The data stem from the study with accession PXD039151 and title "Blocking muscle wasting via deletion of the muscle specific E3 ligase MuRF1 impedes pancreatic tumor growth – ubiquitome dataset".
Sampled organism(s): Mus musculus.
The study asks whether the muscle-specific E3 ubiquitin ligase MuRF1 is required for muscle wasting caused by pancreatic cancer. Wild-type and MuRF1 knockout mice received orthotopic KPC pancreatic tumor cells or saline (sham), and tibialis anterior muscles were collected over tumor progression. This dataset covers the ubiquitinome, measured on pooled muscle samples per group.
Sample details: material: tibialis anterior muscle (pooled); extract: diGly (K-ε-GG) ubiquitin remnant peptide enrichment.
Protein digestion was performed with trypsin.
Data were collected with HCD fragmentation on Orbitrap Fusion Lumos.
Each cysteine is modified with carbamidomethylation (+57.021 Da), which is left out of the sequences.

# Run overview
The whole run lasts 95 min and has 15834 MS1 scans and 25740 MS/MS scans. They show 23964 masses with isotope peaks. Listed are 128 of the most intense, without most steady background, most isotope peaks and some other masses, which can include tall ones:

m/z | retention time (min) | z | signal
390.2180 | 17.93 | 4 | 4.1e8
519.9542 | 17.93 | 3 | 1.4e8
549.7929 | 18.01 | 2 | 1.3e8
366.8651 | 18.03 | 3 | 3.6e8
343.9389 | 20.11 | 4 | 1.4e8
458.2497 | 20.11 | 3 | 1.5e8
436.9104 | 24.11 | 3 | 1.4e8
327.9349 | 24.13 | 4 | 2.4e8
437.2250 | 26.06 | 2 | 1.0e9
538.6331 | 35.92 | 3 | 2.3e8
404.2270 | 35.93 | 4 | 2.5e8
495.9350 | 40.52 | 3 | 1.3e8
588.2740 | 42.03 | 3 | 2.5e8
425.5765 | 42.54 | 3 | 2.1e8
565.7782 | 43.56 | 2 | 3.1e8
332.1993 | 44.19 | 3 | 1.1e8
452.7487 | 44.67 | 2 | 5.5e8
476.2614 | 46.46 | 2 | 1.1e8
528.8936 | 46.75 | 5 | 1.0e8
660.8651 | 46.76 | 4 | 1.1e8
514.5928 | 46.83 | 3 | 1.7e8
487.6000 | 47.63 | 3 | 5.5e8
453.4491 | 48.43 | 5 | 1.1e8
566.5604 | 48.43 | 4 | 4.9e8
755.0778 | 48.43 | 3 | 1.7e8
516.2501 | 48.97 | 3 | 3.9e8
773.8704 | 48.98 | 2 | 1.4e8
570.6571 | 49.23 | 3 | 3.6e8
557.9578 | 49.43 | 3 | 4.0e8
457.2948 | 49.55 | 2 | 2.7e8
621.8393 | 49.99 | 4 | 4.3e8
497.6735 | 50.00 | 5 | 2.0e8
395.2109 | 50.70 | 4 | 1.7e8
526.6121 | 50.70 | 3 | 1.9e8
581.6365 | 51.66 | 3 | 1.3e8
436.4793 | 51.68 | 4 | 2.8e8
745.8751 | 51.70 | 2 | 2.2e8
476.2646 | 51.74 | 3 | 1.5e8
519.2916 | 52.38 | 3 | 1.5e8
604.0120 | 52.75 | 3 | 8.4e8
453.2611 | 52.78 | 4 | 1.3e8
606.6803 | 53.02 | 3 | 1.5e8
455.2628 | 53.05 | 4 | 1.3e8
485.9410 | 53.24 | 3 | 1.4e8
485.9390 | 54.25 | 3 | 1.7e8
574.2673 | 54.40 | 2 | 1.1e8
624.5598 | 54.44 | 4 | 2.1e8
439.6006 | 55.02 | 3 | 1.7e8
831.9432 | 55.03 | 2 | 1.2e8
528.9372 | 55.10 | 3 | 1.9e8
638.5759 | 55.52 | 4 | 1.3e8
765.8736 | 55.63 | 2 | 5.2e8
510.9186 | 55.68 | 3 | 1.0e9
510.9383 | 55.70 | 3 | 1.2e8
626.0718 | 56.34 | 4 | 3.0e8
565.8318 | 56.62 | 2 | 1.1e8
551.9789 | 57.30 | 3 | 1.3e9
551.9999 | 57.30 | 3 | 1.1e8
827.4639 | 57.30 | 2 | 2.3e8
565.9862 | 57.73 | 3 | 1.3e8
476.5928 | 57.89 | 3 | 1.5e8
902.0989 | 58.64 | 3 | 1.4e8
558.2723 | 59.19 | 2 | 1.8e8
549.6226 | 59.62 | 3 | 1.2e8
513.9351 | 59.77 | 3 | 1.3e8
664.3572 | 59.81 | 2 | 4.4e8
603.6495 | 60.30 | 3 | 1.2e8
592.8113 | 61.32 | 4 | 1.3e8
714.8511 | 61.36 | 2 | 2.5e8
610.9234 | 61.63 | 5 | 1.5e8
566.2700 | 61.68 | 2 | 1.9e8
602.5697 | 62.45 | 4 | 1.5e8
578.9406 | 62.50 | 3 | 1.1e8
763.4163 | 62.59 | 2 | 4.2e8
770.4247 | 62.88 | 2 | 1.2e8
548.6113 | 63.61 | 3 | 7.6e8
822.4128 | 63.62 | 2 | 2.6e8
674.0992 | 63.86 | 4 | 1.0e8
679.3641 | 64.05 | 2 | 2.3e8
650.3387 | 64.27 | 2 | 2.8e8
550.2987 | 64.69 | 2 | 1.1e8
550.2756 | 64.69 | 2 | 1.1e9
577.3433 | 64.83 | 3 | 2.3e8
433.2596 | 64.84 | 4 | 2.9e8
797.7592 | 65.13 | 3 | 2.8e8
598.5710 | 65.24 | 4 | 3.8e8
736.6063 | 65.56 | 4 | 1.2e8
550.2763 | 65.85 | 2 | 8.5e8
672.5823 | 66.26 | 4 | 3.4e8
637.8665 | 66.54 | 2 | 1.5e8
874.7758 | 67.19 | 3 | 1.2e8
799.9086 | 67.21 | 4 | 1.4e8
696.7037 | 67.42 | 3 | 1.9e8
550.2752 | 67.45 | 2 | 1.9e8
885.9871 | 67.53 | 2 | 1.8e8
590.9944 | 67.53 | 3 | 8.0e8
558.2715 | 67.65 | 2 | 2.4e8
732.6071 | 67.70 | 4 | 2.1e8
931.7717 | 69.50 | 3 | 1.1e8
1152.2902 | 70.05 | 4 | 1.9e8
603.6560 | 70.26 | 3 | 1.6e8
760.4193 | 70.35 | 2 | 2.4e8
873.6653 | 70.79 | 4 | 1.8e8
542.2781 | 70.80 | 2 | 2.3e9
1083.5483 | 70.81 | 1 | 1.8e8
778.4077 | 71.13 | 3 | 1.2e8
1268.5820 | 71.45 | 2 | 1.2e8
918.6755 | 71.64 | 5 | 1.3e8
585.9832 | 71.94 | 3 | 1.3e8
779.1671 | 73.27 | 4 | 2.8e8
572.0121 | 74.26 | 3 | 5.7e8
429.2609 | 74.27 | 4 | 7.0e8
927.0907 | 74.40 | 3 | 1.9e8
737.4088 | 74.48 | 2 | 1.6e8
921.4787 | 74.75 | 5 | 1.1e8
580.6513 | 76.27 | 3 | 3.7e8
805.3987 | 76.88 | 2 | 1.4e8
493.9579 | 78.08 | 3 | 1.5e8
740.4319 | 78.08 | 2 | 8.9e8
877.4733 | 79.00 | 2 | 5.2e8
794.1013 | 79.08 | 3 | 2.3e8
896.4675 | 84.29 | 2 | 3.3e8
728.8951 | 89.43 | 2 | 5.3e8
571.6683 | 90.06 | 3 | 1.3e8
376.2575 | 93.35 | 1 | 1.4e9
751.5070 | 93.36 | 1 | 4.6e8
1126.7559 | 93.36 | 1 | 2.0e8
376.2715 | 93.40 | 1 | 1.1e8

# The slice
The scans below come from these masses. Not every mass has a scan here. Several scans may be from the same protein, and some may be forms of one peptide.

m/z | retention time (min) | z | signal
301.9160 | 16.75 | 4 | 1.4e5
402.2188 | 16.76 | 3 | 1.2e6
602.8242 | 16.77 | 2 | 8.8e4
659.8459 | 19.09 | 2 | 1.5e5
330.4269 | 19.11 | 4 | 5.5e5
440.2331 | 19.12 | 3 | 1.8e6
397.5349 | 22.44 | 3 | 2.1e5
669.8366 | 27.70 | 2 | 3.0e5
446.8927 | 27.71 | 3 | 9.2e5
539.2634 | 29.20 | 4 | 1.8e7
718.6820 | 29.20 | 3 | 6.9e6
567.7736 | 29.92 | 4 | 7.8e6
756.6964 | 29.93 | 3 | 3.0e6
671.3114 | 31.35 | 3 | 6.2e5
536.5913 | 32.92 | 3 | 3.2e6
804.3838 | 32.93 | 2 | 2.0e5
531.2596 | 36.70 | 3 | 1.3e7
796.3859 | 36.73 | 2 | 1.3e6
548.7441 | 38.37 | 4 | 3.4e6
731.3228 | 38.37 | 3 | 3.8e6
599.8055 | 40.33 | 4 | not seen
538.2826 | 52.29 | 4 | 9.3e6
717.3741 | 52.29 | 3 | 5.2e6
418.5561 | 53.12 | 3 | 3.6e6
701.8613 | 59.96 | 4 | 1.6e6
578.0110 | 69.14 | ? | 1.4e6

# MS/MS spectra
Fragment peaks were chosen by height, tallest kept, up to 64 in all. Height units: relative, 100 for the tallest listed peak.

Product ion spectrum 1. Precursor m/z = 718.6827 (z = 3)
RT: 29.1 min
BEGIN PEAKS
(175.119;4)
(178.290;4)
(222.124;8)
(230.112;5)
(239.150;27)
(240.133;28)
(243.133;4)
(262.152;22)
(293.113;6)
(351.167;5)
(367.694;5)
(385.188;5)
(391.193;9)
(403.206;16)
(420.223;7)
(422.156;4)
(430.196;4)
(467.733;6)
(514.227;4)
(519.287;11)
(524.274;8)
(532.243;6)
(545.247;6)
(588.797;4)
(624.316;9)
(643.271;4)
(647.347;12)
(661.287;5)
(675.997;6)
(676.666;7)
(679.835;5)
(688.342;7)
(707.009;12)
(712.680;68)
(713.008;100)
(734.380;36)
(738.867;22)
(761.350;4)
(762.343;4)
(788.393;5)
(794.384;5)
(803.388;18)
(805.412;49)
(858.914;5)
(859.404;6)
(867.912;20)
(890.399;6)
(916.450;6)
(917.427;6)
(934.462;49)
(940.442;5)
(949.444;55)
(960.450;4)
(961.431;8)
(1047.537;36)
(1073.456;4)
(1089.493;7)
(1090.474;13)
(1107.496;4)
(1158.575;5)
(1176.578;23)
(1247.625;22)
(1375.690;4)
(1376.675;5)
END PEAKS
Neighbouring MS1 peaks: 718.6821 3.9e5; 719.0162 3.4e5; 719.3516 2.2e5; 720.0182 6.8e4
Ion assignments:
| m/z | ion |
|---|---|
| 175.119 | y(1)+ +R |
| 262.152 | y(2)+ +S |
| 391.193 | y(3)+ +E |
| 519.287 | y(4)+ +K |
| 647.347 | y(5)+ +Q |
| 734.380 | y(6)+ +S |
| 367.694 | y(6)++ |
| 805.412 | y(7)+ +A |
| 403.206 | y(7)++ |
| 934.462 | y(8)+ +E |
| 467.733 | y(8)++ |
| 1047.537 | y(9)+ +L |
| 524.274 | y(9)++ |
| 1176.578 | y(10)+ +E |
| 588.797 | y(10)++ |
| 1247.625 | y(11)+ +A |
| 624.316 | y(11)++ |
| 1375.690 | y(12)+ +Q |
| 688.342 | y(12)++ |
| 738.867 | y(13)++ +T |
| 803.388 | y(14)++ +E |
| 867.912 | y(15)++ +E |
| 949.444 | y(16)++ +Y |
| 675.997 | y(17)+++ +K |
| 420.223 | b(3)+ +QKY |
| 1107.496 | b(9)+ |
| 788.393 | y(7)-NH3+ |
| 916.450 | y(8)-H2O+ |
| 917.427 | y(8)-NH3+ |
| 1158.575 | y(10)-H2O+ |
| 679.835 | y(12)-NH3++ |
| 794.384 | y(14)-H2O++ |
| 858.914 | y(15)-H2O++ |
| 859.404 | y(15)-NH3++ |
| 940.442 | y(16)-H2O++ |
| 239.150 | b(2)-H2O+ |
| 240.133 | b(2)-NH3+ |
| 532.243 | b(4)-NH3+ |
| 661.287 | b(5)-NH3+ |
| 761.350 | b(6)-H2O+ |
| 890.399 | b(7)-NH3+ |
| 960.450 | b(8)-H2O+ |
| 961.431 | b(8)-NH3+ |
| 1089.493 | b(9)-H2O+ |
| 1090.474 | b(9)-NH3+ |
| 545.247 | b(9)-H2O++ |
| 712.680 | prec-H2O+++ |
| 713.008 | prec-NH3+++ |
| 230.112 | int TQ |
| 243.133 | int EL |
| 293.113 | int YE |
| 422.156 | int YEE |
| 430.196 | int ETQA |
Top candidate: QKYEETQAELEASQKESR
ID confidence: 0.99
Other candidates: nothing close
Source protein: Myosin-4 (Myh4, Q5SX39)

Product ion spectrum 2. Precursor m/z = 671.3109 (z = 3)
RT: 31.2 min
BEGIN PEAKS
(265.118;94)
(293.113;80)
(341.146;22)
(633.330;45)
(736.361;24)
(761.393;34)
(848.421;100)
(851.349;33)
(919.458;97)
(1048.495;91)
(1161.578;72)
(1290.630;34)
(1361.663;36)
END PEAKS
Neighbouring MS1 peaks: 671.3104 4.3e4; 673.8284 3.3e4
Ion assignments:
| m/z | ion |
|---|---|
| 633.330 | y(4)+ |
| 761.393 | y(5)+ +Q |
| 848.421 | y(6)+ +S |
| 919.458 | y(7)+ +A |
| 1048.495 | y(8)+ +E |
| 1161.578 | y(9)+ +L |
| 1290.630 | y(10)+ +E |
| 1361.663 | y(11)+ +A |
| 293.113 | b(2)+ +YE |
| 851.349 | b(7)+ |
| 736.361 | y(12)-H2O++ |
| 265.118 | a(2)+ |
Top candidate: YEETQAELEASQK(+114.04)ESR
ID confidence: 0.99
Other candidates: nothing close
Source protein: Myosin-4 (Myh4, Q5SX39)

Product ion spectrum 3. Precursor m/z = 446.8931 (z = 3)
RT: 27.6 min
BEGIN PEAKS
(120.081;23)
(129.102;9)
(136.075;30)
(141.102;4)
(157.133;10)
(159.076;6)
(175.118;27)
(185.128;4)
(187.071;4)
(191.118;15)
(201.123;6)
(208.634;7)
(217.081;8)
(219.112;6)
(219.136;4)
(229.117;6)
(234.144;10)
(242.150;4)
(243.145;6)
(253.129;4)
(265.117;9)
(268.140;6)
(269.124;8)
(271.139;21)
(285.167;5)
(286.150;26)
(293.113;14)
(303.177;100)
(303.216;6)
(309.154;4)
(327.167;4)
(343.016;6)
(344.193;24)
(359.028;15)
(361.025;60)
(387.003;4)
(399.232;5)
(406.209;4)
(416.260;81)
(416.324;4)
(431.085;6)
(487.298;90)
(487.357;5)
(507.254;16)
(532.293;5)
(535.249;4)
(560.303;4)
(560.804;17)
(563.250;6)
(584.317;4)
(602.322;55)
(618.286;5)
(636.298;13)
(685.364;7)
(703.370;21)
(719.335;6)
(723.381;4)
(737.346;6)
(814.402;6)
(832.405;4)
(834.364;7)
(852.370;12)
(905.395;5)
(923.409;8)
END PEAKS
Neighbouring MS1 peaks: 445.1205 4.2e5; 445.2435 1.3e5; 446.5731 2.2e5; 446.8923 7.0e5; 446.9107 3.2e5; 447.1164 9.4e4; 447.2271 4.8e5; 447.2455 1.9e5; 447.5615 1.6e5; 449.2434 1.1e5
Ion assignments:
| m/z | ion |
|---|---|
| 175.118 | y(1)+ +R |
| 303.177 | y(2)+ +Q |
| 416.260 | y(3)+ +I |
| 208.634 | y(3)++ |
| 487.298 | y(4)+ +A |
| 602.322 | y(5)+ +D |
| 703.370 | y(6)+ +T |
| 832.405 | y(7)+ +E |
| 344.193 | b(2)+ +TK(+114.04) |
| 507.254 | b(3)+ +Y |
| 636.298 | b(4)+ +E |
| 737.346 | b(5)+ +T |
| 852.370 | b(6)+ +D |
| 923.409 | b(7)+ +A |
| 285.167 | y(2)-H2O+ |
| 286.150 | y(2)-NH3+ |
| 399.232 | y(3)-NH3+ |
| 584.317 | y(5)-H2O+ |
| 685.364 | y(6)-H2O+ |
| 814.402 | y(7)-H2O+ |
| 327.167 | b(2)-NH3+ |
| 618.286 | b(4)-H2O+ |
| 719.335 | b(5)-H2O+ |
| 834.364 | b(6)-H2O+ |
| 905.395 | b(7)-H2O+ |
| 157.133 | int AI-CO |
| 159.076 | int DA-CO |
| 185.128 | int AI |
| 187.071 | int DA |
| 217.081 | int TD |
| 242.150 | int IQ |
| 265.117 | int YE-CO |
| 293.113 | int YE |
| 406.209 | int K(+114.04)Y |
| 535.249 | int K(+114.04)YE |
| 136.075 | Imm-Y |
Top candidate: TK(+114.04)YETDAIQR
ID confidence: 0.98
Other candidates: nothing close
Source protein: Myosin-4 (Myh4, Q5SX39) (or a close relative)

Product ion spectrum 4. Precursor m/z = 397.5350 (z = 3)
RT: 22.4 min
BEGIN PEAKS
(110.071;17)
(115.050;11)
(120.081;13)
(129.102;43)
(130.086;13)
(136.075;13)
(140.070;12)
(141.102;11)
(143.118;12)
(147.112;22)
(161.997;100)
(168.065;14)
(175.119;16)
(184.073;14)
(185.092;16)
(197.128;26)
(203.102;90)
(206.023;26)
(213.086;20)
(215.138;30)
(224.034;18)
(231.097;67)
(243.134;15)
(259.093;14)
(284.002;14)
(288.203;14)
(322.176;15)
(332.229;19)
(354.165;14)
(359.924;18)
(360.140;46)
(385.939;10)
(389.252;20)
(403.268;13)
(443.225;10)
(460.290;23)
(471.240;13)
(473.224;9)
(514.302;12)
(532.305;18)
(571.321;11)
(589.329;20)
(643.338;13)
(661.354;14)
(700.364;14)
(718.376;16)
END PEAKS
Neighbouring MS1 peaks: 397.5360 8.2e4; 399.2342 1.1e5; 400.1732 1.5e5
Ion assignments:
| m/z | ion |
|---|---|
| 147.112 | y(1)+ +K |
| 389.252 | y(2)+ +K(+114.04) |
| 460.290 | y(3)+ +A |
| 589.329 | y(4)+ +E |
| 718.376 | y(5)+ +E |
| 231.097 | b(2)+ +TE |
| 360.140 | b(3)+ +E |
| 473.224 | b(4)+ +L |
| 129.102 | y(1)-H2O+ |
| 130.086 | y(1)-NH3+ |
| 571.321 | y(4)-H2O+ |
| 700.364 | y(5)-H2O+ |
| 213.086 | b(2)-H2O+ |
| 203.102 | a(2)+ |
| 443.225 | int EAK(+114.04) |
Top candidate: TEELEEAK(+114.04)K
ID confidence: 0.99
Other candidates: nothing close
Source protein: Myosin-4 (Myh4, Q5SX39) (or a close relative)

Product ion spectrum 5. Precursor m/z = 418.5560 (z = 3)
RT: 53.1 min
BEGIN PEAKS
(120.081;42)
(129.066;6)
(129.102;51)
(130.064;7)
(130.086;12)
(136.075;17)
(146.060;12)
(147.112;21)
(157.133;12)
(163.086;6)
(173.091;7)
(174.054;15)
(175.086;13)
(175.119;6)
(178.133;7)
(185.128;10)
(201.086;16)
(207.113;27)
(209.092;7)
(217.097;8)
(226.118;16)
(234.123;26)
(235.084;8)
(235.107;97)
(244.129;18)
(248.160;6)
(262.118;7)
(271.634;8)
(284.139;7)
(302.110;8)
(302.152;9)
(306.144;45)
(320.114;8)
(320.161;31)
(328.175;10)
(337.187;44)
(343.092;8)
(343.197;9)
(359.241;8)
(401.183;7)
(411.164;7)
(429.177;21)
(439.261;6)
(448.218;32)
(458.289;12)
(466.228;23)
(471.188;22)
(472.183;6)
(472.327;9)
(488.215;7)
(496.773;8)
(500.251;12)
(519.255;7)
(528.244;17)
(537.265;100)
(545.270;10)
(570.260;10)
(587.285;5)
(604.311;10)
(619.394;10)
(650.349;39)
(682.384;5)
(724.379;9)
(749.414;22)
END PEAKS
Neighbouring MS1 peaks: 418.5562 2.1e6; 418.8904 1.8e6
Ion assignments:
| m/z | ion |
|---|---|
| 147.112 | y(1)+ +K |
| 337.187 | y(2)+ +W(+3.99) |
| 466.228 | y(3)+ +E |
| 537.265 | y(4)+ +A |
| 650.349 | y(5)+ +L |
| 749.414 | y(6)+ +V |
| 439.261 | y(7)++ +K |
| 496.773 | y(8)++ +D |
| 262.118 | b(2)+ +NF |
| 604.311 | b(5)+ +DKV |
| 129.102 | y(1)-H2O+ |
| 130.086 | y(1)-NH3+ |
| 320.161 | y(2)-NH3+ |
| 448.218 | y(3)-H2O+ |
| 519.255 | y(4)-H2O+ |
| 488.215 | b(4)-NH3+ |
| 587.285 | b(5)-NH3+ |
| 545.270 | b(9)-H2O++ |
| 234.123 | a(2)+ |
| 157.133 | int LA-CO |
| 173.091 | int AE-CO |
| 185.128 | int LA |
| 201.086 | int AE |
| 244.129 | int DK |
| 343.197 | int DKV |
| 120.081 | Imm-F |
Top candidate: NFDKVLAEW(+3.99)K
ID confidence: 0.90
Other candidates: nothing close
Source protein: Myosin-4 (Myh4, Q5SX39) (or a close relative)

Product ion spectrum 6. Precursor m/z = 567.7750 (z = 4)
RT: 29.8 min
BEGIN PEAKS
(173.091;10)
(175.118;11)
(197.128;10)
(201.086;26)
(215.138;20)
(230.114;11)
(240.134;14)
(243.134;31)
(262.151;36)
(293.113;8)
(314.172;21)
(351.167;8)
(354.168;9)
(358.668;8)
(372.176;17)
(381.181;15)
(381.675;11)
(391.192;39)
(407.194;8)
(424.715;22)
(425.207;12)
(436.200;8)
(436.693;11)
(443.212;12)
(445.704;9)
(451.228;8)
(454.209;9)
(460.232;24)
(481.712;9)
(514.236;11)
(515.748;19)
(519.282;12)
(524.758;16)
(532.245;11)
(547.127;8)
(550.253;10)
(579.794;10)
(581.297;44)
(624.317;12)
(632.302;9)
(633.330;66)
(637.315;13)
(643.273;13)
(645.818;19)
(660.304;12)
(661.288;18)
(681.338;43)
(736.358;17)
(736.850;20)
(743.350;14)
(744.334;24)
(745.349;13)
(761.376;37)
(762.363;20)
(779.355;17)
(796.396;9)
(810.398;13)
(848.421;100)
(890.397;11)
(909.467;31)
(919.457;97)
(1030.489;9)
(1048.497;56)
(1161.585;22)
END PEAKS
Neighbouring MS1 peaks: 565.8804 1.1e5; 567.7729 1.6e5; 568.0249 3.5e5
Against scan 1, this peptide measures about 114.04 Da heavier. The peaks in common include scan 1's y(1)+, y(2)+ and y(3)+. Shifted by that mass, divided by the ion's charge: that scan's y(4)+ to 633.330, y(6)+ to 848.421, y(6)++ to 424.715, y(7)+ to 919.457, y(7)++ to 460.232.
Ion assignments:
| m/z | ion |
|---|---|
| 175.118 | y(1)+ +R |
| 262.151 | y(2)+ +S |
| 391.192 | y(3)+ +E |
| 633.330 | y(4)+ +K(+114.04) |
| 848.421 | y(6)+ +SQ |
| 424.715 | y(6)++ |
| 919.457 | y(7)+ +A |
| 460.232 | y(7)++ |
| 1048.497 | y(8)+ +E |
| 524.758 | y(8)++ |
| 1161.585 | y(9)+ +L |
| 581.297 | y(9)++ |
| 645.818 | y(10)++ +E |
| 681.338 | y(11)++ +A |
| 779.355 | b(6)+ |
| 454.209 | b(7)++ +Q |
| 451.228 | y(7)-H2O++ |
| 1030.489 | y(8)-H2O+ |
| 515.748 | y(8)-H2O++ |
| 736.358 | y(12)-H2O++ |
| 736.850 | y(12)-NH3++ |
| 240.134 | b(2)-NH3+ |
| 532.245 | b(4)-NH3+ |
| 660.304 | b(5)-H2O+ |
| 661.288 | b(5)-NH3+ |
| 381.181 | b(6)-H2O++ |
| 890.397 | b(7)-NH3+ |
| 445.704 | b(7)-NH3++ |
| 745.349 | b(13)-H2O++ |
| 173.091 | int AE-CO |
| 201.086 | int AE |
| 215.138 | int EL-CO |
| 230.114 | int TQ |
| 243.134 | int EL |
| 293.113 | int YE |
| 314.172 | int AEL |
| 372.176 | int ELE |
| 443.212 | int AELE |
| 550.253 | int KYEE |
Top candidate: QKYEETQAELEASQK(+114.04)ESR
ID confidence: 0.99
Other candidates: nothing close
Source protein: Myosin-4 (Myh4, Q5SX39)

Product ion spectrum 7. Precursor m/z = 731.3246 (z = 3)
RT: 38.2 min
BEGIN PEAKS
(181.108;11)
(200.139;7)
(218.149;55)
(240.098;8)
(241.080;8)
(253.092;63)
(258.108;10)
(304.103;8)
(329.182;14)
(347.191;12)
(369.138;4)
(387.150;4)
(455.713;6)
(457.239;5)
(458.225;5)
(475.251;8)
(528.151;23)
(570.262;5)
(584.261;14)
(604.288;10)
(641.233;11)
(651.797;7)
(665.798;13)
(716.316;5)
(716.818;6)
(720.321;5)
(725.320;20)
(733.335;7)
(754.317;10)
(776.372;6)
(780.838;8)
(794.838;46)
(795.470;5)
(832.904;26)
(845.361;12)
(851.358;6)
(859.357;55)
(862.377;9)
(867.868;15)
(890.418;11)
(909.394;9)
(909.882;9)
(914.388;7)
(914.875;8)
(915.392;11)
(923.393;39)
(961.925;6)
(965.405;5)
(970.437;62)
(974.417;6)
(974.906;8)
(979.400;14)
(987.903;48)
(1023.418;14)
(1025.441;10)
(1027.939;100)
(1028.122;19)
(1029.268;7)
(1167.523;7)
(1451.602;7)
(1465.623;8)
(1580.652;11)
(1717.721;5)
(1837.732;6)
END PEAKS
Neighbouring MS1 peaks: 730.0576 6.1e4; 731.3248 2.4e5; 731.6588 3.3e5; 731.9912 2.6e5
Ion assignments:
| m/z | ion |
|---|---|
| 218.149 | y(2)+ +AK |
| 347.191 | y(3)+ +E |
| 475.251 | y(4)+ +Q |
| 604.288 | y(5)+ +E |
| 733.335 | y(6)+ +E |
| 862.377 | y(7)+ +E |
| 1025.441 | y(8)+ +Y |
| 776.372 | y(12)++ |
| 832.904 | y(13)++ +L |
| 890.418 | y(14)++ +D |
| 970.437 | y(15)++ +C |
| 1027.939 | y(16)++ +D |
| 253.092 | b(2)+ +HD |
| 528.151 | b(4)+ +CD |
| 641.233 | b(5)+ +L |
| 754.317 | b(6)+ +L |
| 455.713 | b(7)++ +R |
| 1167.523 | b(9)+ +EQ |
| 584.261 | b(9)++ |
| 665.798 | b(10)++ +Y |
| 794.838 | b(12)++ +EE |
| 1717.721 | b(13)+ +E |
| 859.357 | b(13)++ |
| 923.393 | b(14)++ +Q |
| 987.903 | b(15)++ +E |
| 1023.418 | b(16)++ +A |
| 200.139 | y(2)-H2O+ |
| 329.182 | y(3)-H2O+ |
| 457.239 | y(4)-H2O+ |
| 458.225 | y(4)-NH3+ |
| 716.316 | y(6)-NH3+ |
| 845.361 | y(7)-NH3+ |
| 961.925 | y(15)-NH3++ |
| 914.388 | b(14)-H2O++ |
| 914.875 | b(14)-NH3++ |
| 979.400 | b(15)-NH3++ |
| 725.320 | prec-H2O+++ |
| 240.098 | int EQ-H2O |
| 258.108 | int EQ |
| 369.138 | int EEQ-H2O |
| 387.150 | int EEQ |
Top candidate: HDCDLLREQYEEEQEAK
ID confidence: 0.99
Other candidates: nothing close
Source protein: Myosin-4 (Myh4, Q5SX39) (or a close relative)

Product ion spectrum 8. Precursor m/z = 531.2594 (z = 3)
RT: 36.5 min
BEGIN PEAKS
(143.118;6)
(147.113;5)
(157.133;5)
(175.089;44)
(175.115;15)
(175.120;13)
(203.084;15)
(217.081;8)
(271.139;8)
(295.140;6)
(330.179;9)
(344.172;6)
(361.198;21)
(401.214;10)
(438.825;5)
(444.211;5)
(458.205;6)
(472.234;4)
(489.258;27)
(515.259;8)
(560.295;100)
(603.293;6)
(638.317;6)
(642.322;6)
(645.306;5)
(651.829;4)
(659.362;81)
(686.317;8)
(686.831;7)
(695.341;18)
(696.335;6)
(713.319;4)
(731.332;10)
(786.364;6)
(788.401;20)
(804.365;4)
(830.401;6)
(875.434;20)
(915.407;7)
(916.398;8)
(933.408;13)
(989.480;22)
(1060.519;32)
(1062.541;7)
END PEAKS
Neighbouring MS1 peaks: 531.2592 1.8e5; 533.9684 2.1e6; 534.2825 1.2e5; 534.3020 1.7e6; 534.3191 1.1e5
Ion assignments:
| m/z | ion |
|---|---|
| 175.120 | y(1)+ +R |
| 361.198 | y(2)+ +W |
| 489.258 | y(3)+ +Q |
| 560.295 | y(4)+ +A |
| 659.362 | y(5)+ +V |
| 330.179 | y(5)++ |
| 788.401 | y(6)+ +E |
| 875.434 | y(7)+ +S |
| 989.480 | y(8)+ +N |
| 1060.519 | y(9)+ +A |
| 651.829 | y(10)++ +K(+114.04) |
| 695.341 | y(11)++ +S |
| 203.084 | b(2)+ +AM |
| 603.293 | b(5)+ +SK(+114.04)A |
| 804.365 | b(7)+ +NS |
| 933.408 | b(8)+ +E |
| 344.172 | y(2)-NH3+ |
| 472.234 | y(3)-NH3+ |
| 686.831 | y(11)-NH3++ |
| 786.364 | b(7)-H2O+ |
| 915.407 | b(8)-H2O+ |
| 458.205 | b(8)-H2O++ |
| 175.089 | a(2)+ |
| 217.081 | int SE |
| 401.214 | int SK(+114.04)A |
| 515.259 | int SK(+114.04)AN |
Top candidate: AMSK(+114.04)ANSEVAQWR
ID confidence: 0.99
Other candidates: nothing close
Source protein: Myosin-4 (Myh4, Q5SX39) (or a close relative)

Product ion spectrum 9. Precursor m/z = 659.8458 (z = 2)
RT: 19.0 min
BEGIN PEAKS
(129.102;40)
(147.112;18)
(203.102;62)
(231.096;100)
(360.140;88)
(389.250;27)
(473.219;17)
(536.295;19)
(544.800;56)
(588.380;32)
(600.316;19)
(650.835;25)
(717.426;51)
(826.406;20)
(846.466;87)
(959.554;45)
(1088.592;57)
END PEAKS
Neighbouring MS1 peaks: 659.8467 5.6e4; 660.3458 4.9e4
Compared with scan 4, the neutral mass is about 128.09 Da heavier. The peaks in common include scan 4's b(2)+, b(3)+, b(4)+, y(1)+ and y(2)+. Shifted by that mass: that scan's y(3)+ to 588.380 (y(4)+ here), y(4)+ to 717.426 (y(5)+ here), y(5)+ to 846.466 (y(6)+ here).
Ion assignments:
| m/z | ion |
|---|---|
| 147.112 | y(1)+ +K |
| 389.250 | y(2)+ +K(+114.04) |
| 588.380 | y(4)+ +AK |
| 717.426 | y(5)+ +E |
| 846.466 | y(6)+ +E |
| 959.554 | y(7)+ +L |
| 1088.592 | y(8)+ +E |
| 544.800 | y(8)++ |
| 231.096 | b(2)+ +TE |
| 360.140 | b(3)+ +E |
| 473.219 | b(4)+ +L |
| 129.102 | y(1)-H2O+ |
| 600.316 | y(9)-H2O++ |
| 203.102 | a(2)+ |
| 650.835 | prec-H2O++ |
Top candidate: TEELEEAKK(+114.04)K
ID confidence: 0.95
Other candidates: nothing close
Source protein: Myosin-4 (Myh4, Q5SX39) (or a close relative)

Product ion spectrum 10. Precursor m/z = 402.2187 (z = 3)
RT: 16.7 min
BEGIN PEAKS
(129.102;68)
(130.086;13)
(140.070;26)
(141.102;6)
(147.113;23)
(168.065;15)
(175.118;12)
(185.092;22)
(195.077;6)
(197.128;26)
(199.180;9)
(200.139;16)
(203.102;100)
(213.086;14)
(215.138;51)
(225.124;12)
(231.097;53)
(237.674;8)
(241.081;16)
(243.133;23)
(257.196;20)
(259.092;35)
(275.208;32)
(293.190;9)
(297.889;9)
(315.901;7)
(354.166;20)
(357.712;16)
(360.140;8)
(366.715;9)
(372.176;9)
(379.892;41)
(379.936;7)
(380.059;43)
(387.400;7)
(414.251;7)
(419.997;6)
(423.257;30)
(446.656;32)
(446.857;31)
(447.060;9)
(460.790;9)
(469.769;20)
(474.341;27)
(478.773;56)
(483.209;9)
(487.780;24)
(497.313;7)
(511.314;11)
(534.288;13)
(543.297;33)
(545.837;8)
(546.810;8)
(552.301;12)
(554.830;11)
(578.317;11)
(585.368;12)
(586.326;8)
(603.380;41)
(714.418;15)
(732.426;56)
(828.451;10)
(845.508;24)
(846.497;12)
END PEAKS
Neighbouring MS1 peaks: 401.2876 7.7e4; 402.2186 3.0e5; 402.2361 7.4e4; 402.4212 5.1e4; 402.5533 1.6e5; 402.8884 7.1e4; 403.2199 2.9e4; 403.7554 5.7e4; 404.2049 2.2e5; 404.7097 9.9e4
Against scan 9, this peptide measures about 114.04 Da lighter. Shared peaks include that scan's b(2)+, b(3)+ and y(1)+. Moved by the same mass: scan 9's y(2)+ to 275.208, y(4)+ to 474.341, y(5)+ to 603.380, y(6)+ to 732.426, y(7)+ to 845.508.
Ion assignments:
| m/z | ion |
|---|---|
| 147.113 | y(1)+ +K |
| 275.208 | y(2)+ +K |
| 474.341 | y(4)+ +AK |
| 237.674 | y(4)++ |
| 603.380 | y(5)+ +E |
| 732.426 | y(6)+ +E |
| 366.715 | y(6)++ |
| 845.508 | y(7)+ +L |
| 423.257 | y(7)++ |
| 487.780 | y(8)++ +E |
| 552.301 | y(9)++ +E |
| 231.097 | b(2)+ +TE |
| 360.140 | b(3)+ +E |
| 129.102 | y(1)-H2O+ |
| 130.086 | y(1)-NH3+ |
| 257.196 | y(2)-H2O+ |
| 585.368 | y(5)-H2O+ |
| 293.190 | y(5)-H2O++ |
| 714.418 | y(6)-H2O+ |
| 357.712 | y(6)-H2O++ |
| 414.251 | y(7)-H2O++ |
| 478.773 | y(8)-H2O++ |
| 543.297 | y(9)-H2O++ |
| 213.086 | b(2)-H2O+ |
| 203.102 | a(2)+ |
| 200.139 | int AK |
| 215.138 | int EL-CO |
| 225.124 | int EL-H2O |
| 241.081 | int EE-H2O |
| 243.133 | int EL |
| 259.092 | int EE |
| 354.166 | int EEL-H2O |
| 372.176 | int EEL |
Top candidate: TEELEEAKKK
ID confidence: 0.99
Other candidates: nothing close
Source protein: Myosin-4 (Myh4, Q5SX39) (or a close relative)

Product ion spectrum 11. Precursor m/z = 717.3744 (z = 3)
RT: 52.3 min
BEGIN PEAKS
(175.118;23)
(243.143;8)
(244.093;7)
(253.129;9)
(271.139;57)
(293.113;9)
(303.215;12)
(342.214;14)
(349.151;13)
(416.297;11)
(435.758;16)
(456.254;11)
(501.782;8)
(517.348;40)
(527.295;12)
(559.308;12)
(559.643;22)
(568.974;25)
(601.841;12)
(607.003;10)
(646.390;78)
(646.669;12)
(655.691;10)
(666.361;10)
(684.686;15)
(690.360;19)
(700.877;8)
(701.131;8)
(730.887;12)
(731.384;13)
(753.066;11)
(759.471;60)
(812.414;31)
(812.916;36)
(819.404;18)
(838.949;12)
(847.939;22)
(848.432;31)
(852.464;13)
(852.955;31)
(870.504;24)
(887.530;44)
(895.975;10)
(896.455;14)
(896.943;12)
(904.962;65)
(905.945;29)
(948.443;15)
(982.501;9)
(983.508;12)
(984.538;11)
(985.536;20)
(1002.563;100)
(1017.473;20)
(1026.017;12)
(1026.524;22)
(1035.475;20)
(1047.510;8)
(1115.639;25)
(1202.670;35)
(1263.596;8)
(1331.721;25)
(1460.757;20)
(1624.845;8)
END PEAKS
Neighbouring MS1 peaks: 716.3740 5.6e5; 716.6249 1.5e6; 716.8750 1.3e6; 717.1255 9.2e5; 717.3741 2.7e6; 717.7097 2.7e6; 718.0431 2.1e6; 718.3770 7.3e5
Ion assignments:
| m/z | ion |
|---|---|
| 175.118 | y(1)+ +R |
| 303.215 | y(2)+ +K |
| 416.297 | y(3)+ +L |
| 517.348 | y(4)+ +T |
| 646.390 | y(5)+ +E |
| 759.471 | y(6)+ +L |
| 887.530 | y(7)+ +Q |
| 1002.563 | y(8)+ +D |
| 501.782 | y(8)++ |
| 1115.639 | y(9)+ +L |
| 1202.670 | y(10)+ +S |
| 601.841 | y(10)++ |
| 1331.721 | y(11)+ +E |
| 666.361 | y(11)++ |
| 1460.757 | y(12)+ +E |
| 730.887 | y(12)++ |
| 812.414 | y(13)++ +Y |
| 847.939 | y(14)++ +A |
| 904.962 | y(15)++ +N |
| 1026.017 | y(16)++ +K(+114.04) |
| 342.214 | b(2)+ +VK(+114.04) |
| 456.254 | b(3)+ +N |
| 527.295 | b(4)+ +A |
| 690.360 | b(5)+ +Y |
| 819.404 | b(6)+ +E |
| 948.443 | b(7)+ +E |
| 1035.475 | b(8)+ +S |
| 1263.596 | b(10)+ +LD |
| 870.504 | y(7)-NH3+ |
| 435.758 | y(7)-NH3++ |
| 984.538 | y(8)-H2O+ |
| 985.536 | y(8)-NH3+ |
| 896.455 | y(15)-NH3++ |
| 1017.473 | b(8)-H2O+ |
| 244.093 | int DQ |
| 293.113 | int YE |
| 349.151 | int NAY |
| 731.384 | y(12)++ isotope |
| 812.916 | y(13)++ isotope |
| 1026.524 | y(16)++ isotope |
Top candidate: VK(+114.04)NAYEESLDQLETLKR
ID confidence: 0.99
Other candidates: nothing close
Source protein: Myosin-4 (Myh4, Q5SX39)

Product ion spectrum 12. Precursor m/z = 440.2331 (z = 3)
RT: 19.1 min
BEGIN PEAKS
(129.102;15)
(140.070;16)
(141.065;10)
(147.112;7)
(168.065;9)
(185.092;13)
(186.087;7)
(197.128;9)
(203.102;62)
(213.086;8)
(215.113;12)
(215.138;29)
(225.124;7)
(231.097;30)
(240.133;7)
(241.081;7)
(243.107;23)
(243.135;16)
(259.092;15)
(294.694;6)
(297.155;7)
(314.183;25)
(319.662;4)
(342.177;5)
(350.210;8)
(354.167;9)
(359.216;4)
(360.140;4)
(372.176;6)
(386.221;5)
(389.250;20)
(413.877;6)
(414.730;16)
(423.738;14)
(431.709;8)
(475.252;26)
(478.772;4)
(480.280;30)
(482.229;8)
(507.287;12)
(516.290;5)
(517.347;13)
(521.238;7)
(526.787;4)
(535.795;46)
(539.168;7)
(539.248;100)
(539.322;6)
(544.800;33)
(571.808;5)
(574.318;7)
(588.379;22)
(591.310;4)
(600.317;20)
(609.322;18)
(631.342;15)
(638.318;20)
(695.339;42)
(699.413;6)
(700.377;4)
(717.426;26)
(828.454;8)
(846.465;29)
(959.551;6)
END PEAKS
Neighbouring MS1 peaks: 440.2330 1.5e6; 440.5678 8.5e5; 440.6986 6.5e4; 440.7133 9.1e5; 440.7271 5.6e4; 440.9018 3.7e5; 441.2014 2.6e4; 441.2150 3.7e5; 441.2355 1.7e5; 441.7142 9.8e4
Same neutral mass as scan 9, in a different charge state and at about the same time. Recurring here: that scan's b(3)+, y(1)+, y(2)+, y(4)+, y(5)+, y(6)+, y(7)+ and y(8)++.
Ion assignments:
| m/z | ion |
|---|---|
| 147.112 | y(1)+ +K |
| 389.250 | y(2)+ +K(+114.04) |
| 517.347 | y(3)+ +K |
| 588.379 | y(4)+ +A |
| 294.694 | y(4)++ |
| 717.426 | y(5)+ +E |
| 359.216 | y(5)++ |
| 846.465 | y(6)+ +E |
| 423.738 | y(6)++ |
| 959.551 | y(7)+ +L |
| 480.280 | y(7)++ |
| 544.800 | y(8)++ +E |
| 609.322 | y(9)++ +E |
| 231.097 | b(2)+ +TE |
| 360.140 | b(3)+ +E |
| 129.102 | y(1)-H2O+ |
| 699.413 | y(5)-H2O+ |
| 350.210 | y(5)-H2O++ |
| 828.454 | y(6)-H2O+ |
| 414.730 | y(6)-H2O++ |
| 535.795 | y(8)-H2O++ |
| 600.317 | y(9)-H2O++ |
| 213.086 | b(2)-H2O+ |
| 203.102 | a(2)+ |
| 215.138 | int EL-CO |
| 225.124 | int EL-H2O |
| 241.081 | int EE-H2O |
| 243.135 | int EL |
| 259.092 | int EE |
| 354.167 | int EEL-H2O |
| 372.176 | int EEL |
Top candidate: TEELEEAKK(+114.04)K
ID confidence: 0.90
Other candidates: TEELEEAK(+114.04)KK 0.05
Source protein: Myosin-4 (Myh4, Q5SX39) (or a close relative)
Further peaks fit a co-eluting peptide: GGAGVGSM(+15.99)TK (2+), giving b(3)+ 186.087, b(4)+ 243.107, b(5)+ 342.177, y(4)+ 482.229, y(5)+ 539.248, y(6)+ 638.318, y(7)+ 695.339

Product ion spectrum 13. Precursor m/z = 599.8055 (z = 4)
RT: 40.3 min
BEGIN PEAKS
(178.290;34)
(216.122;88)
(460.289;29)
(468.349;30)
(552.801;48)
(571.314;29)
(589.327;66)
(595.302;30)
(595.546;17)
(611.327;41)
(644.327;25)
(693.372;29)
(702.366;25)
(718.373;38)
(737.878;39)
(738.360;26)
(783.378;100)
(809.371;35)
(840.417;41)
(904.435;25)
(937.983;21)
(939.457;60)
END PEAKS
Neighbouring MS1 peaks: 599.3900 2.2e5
Relative to scan 4, this peptide measures about 1205.61 Da heavier. Shared peaks include scan 4's y(3)+, y(4)+ and y(5)+.
Ion assignments:
| m/z | ion |
|---|---|
| 460.289 | y(3)+ +AK(+114.04)K |
| 589.327 | y(4)+ +E |
| 718.373 | y(5)+ +E |
| 737.878 | y(11)++ |
| 937.983 | y(15)++ |
| 809.371 | b(7)+ |
| 783.378 | b(13)++ |
| 904.435 | b(15)++ +LE |
| 571.314 | y(4)-H2O+ |
| 595.302 | prec-H2O++++ |
| 595.546 | prec-NH3++++ |
Top candidate: TKYETDAIQRTEELEEAK(+114.04)K
ID confidence: 0.85
Other candidates: nothing close
Source protein: Myosin-4 (Myh4, Q5SX39) (or a close relative)

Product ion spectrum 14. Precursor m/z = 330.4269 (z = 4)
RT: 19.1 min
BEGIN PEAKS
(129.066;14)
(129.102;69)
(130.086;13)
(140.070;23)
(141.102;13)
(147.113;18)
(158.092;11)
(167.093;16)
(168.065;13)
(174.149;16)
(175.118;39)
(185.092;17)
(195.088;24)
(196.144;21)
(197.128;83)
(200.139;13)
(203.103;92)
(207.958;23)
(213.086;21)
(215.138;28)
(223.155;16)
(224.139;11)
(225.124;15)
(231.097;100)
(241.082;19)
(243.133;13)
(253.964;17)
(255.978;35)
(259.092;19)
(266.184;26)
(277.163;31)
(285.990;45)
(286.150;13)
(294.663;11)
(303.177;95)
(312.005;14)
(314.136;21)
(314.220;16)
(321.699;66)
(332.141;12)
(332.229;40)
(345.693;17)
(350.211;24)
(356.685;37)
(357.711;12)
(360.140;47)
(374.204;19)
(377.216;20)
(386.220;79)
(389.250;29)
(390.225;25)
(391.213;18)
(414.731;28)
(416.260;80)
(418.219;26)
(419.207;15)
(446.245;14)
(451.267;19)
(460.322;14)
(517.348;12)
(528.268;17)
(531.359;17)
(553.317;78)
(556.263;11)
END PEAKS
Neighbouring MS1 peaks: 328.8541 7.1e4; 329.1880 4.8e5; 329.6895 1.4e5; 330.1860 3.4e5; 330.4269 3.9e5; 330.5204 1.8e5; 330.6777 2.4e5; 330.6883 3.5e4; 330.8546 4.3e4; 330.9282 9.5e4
Same neutral mass as scan 12, in a different charge state and at about the same time. The peaks in common include scan 12's b(2)+, b(3)+, y(1)+, y(2)+ and y(3)+.
Ion assignments:
| m/z | ion |
|---|---|
| 147.113 | y(1)+ +K |
| 389.250 | y(2)+ +K(+114.04) |
| 517.348 | y(3)+ +K |
| 231.097 | b(2)+ +TE |
| 360.140 | b(3)+ +E |
| 129.102 | y(1)-H2O+ |
| 130.086 | y(1)-NH3+ |
| 350.211 | y(5)-H2O++ |
| 414.731 | y(6)-H2O++ |
| 213.086 | b(2)-H2O+ |
| 203.103 | a(2)+ |
| 332.141 | a(3)+ |
Top candidate: TEELEEAKK(+114.04)K
ID confidence: 0.90
Other candidates: nothing close
Source protein: Myosin-4 (Myh4, Q5SX39) (or a close relative)

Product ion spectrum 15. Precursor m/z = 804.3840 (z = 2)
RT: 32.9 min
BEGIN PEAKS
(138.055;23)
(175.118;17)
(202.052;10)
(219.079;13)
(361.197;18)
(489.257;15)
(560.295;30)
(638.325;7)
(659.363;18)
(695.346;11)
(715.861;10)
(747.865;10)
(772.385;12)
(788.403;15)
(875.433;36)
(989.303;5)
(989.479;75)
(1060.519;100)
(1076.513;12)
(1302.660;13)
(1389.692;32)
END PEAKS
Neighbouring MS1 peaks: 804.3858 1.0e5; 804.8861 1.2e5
Against scan 8, the neutral mass is about 16.00 Da heavier. Shared peaks include that scan's y(3)+, y(4)+, y(5)+, y(6)+, y(7)+, y(8)+, y(9)+ and y(11)++. Shifted by that mass: scan 8's b(2)+ to 219.079.
Ion assignments:
| m/z | ion |
|---|---|
| 175.118 | y(1)+ +R |
| 361.197 | y(2)+ +W |
| 489.257 | y(3)+ +Q |
| 560.295 | y(4)+ +A |
| 659.363 | y(5)+ +V |
| 788.403 | y(6)+ +E |
| 875.433 | y(7)+ +S |
| 989.479 | y(8)+ +N |
| 1060.519 | y(9)+ +A |
| 1302.660 | y(10)+ +K(+114.04) |
| 1389.692 | y(11)+ +S |
| 695.346 | y(11)++ |
| 219.079 | b(2)+ +AM(+15.99) |
| 772.385 | prec-CH4SO++ |
Top candidate: AM(+15.99)SK(+114.04)ANSEVAQWR
ID confidence: 0.99
Other candidates: nothing close
Source protein: Myosin-4 (Myh4, Q5SX39) (or a close relative)

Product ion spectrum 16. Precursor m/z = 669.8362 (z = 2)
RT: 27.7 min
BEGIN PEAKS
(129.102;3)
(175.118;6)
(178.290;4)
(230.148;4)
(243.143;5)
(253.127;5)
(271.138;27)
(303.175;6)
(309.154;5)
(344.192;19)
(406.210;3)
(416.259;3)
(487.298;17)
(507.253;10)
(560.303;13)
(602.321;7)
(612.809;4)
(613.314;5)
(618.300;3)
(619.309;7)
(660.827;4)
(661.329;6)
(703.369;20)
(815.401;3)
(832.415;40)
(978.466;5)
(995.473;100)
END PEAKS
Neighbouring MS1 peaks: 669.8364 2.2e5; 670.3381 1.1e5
The same neutral mass as scan 3, at another charge and at about the same time. Shared peaks include that scan's b(3)+, y(1)+, y(2)+, y(3)+, y(4)+, y(5)+, y(6)+ and y(7)+.
Ion assignments:
| m/z | ion |
|---|---|
| 175.118 | y(1)+ +R |
| 303.175 | y(2)+ +Q |
| 416.259 | y(3)+ +I |
| 487.298 | y(4)+ +A |
| 602.321 | y(5)+ +D |
| 703.369 | y(6)+ +T |
| 832.415 | y(7)+ +E |
| 995.473 | y(8)+ +Y |
| 619.309 | y(9)++ +K(+114.04) |
| 344.192 | b(2)+ +TK(+114.04) |
| 507.253 | b(3)+ +Y |
| 660.827 | prec-H2O++ |
| 406.210 | int K(+114.04)Y |
| 661.329 | prec-H2O++ isotope |
Top candidate: TK(+114.04)YETDAIQR
ID confidence: 0.99
Other candidates: nothing close
Source protein: Myosin-4 (Myh4, Q5SX39) (or a close relative)

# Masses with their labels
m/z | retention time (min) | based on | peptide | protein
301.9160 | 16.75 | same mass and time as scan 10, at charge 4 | TEELEEAKKK | Myh4 (or a close relative)
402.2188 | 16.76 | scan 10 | TEELEEAKKK | Myh4 (or a close relative)
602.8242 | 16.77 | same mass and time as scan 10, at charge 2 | TEELEEAKKK | Myh4 (or a close relative)
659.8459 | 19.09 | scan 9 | TEELEEAKK(+114.04)K | Myh4 (or a close relative)
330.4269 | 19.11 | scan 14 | TEELEEAKK(+114.04)K | Myh4 (or a close relative)
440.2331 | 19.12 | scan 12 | TEELEEAKK(+114.04)K (site uncertain) | Myh4 (or a close relative)
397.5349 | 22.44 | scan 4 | TEELEEAK(+114.04)K | Myh4 (or a close relative)
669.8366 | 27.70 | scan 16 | TK(+114.04)YETDAIQR | Myh4 (or a close relative)
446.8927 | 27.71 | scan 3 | TK(+114.04)YETDAIQR | Myh4 (or a close relative)
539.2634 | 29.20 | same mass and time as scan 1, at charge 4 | QKYEETQAELEASQKESR | Myh4
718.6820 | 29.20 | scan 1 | QKYEETQAELEASQKESR | Myh4
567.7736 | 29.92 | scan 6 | QKYEETQAELEASQK(+114.04)ESR | Myh4
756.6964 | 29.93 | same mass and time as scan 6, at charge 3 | QKYEETQAELEASQK(+114.04)ESR | Myh4
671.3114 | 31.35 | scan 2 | YEETQAELEASQK(+114.04)ESR | Myh4
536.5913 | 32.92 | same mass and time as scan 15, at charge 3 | AM(+15.99)SK(+114.04)ANSEVAQWR | Myh4 (or a close relative)
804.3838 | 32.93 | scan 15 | AM(+15.99)SK(+114.04)ANSEVAQWR | Myh4 (or a close relative)
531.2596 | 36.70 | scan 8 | AMSK(+114.04)ANSEVAQWR | Myh4 (or a close relative)
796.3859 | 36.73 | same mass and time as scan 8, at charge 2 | AMSK(+114.04)ANSEVAQWR | Myh4 (or a close relative)
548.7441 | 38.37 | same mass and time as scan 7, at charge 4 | HDCDLLREQYEEEQEAK | Myh4 (or a close relative)
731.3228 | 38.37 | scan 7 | HDCDLLREQYEEEQEAK | Myh4 (or a close relative)
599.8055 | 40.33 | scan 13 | TKYETDAIQRTEELEEAK(+114.04)K | Myh4 (or a close relative)
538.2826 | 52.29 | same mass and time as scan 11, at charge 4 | VK(+114.04)NAYEESLDQLETLKR | Myh4
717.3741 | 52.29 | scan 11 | VK(+114.04)NAYEESLDQLETLKR | Myh4
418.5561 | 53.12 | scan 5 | NFDKVLAEW(+3.99)K | Myh4 (or a close relative)
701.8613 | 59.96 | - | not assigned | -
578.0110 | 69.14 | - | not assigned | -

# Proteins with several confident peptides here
- Scans 1, 2, 3, 4, 5, 6, 7, 8, 9, 10, 11, 12, 13, 14, 15 and 16: 10 peptides of Myosin-4 (Myh4, Q5SX39). These scans cover residues 1342-1358, 1364-1396, 1452-1479 and 1488-1504 of its 1939 residues. 7 of the peptides could also come from a close relative.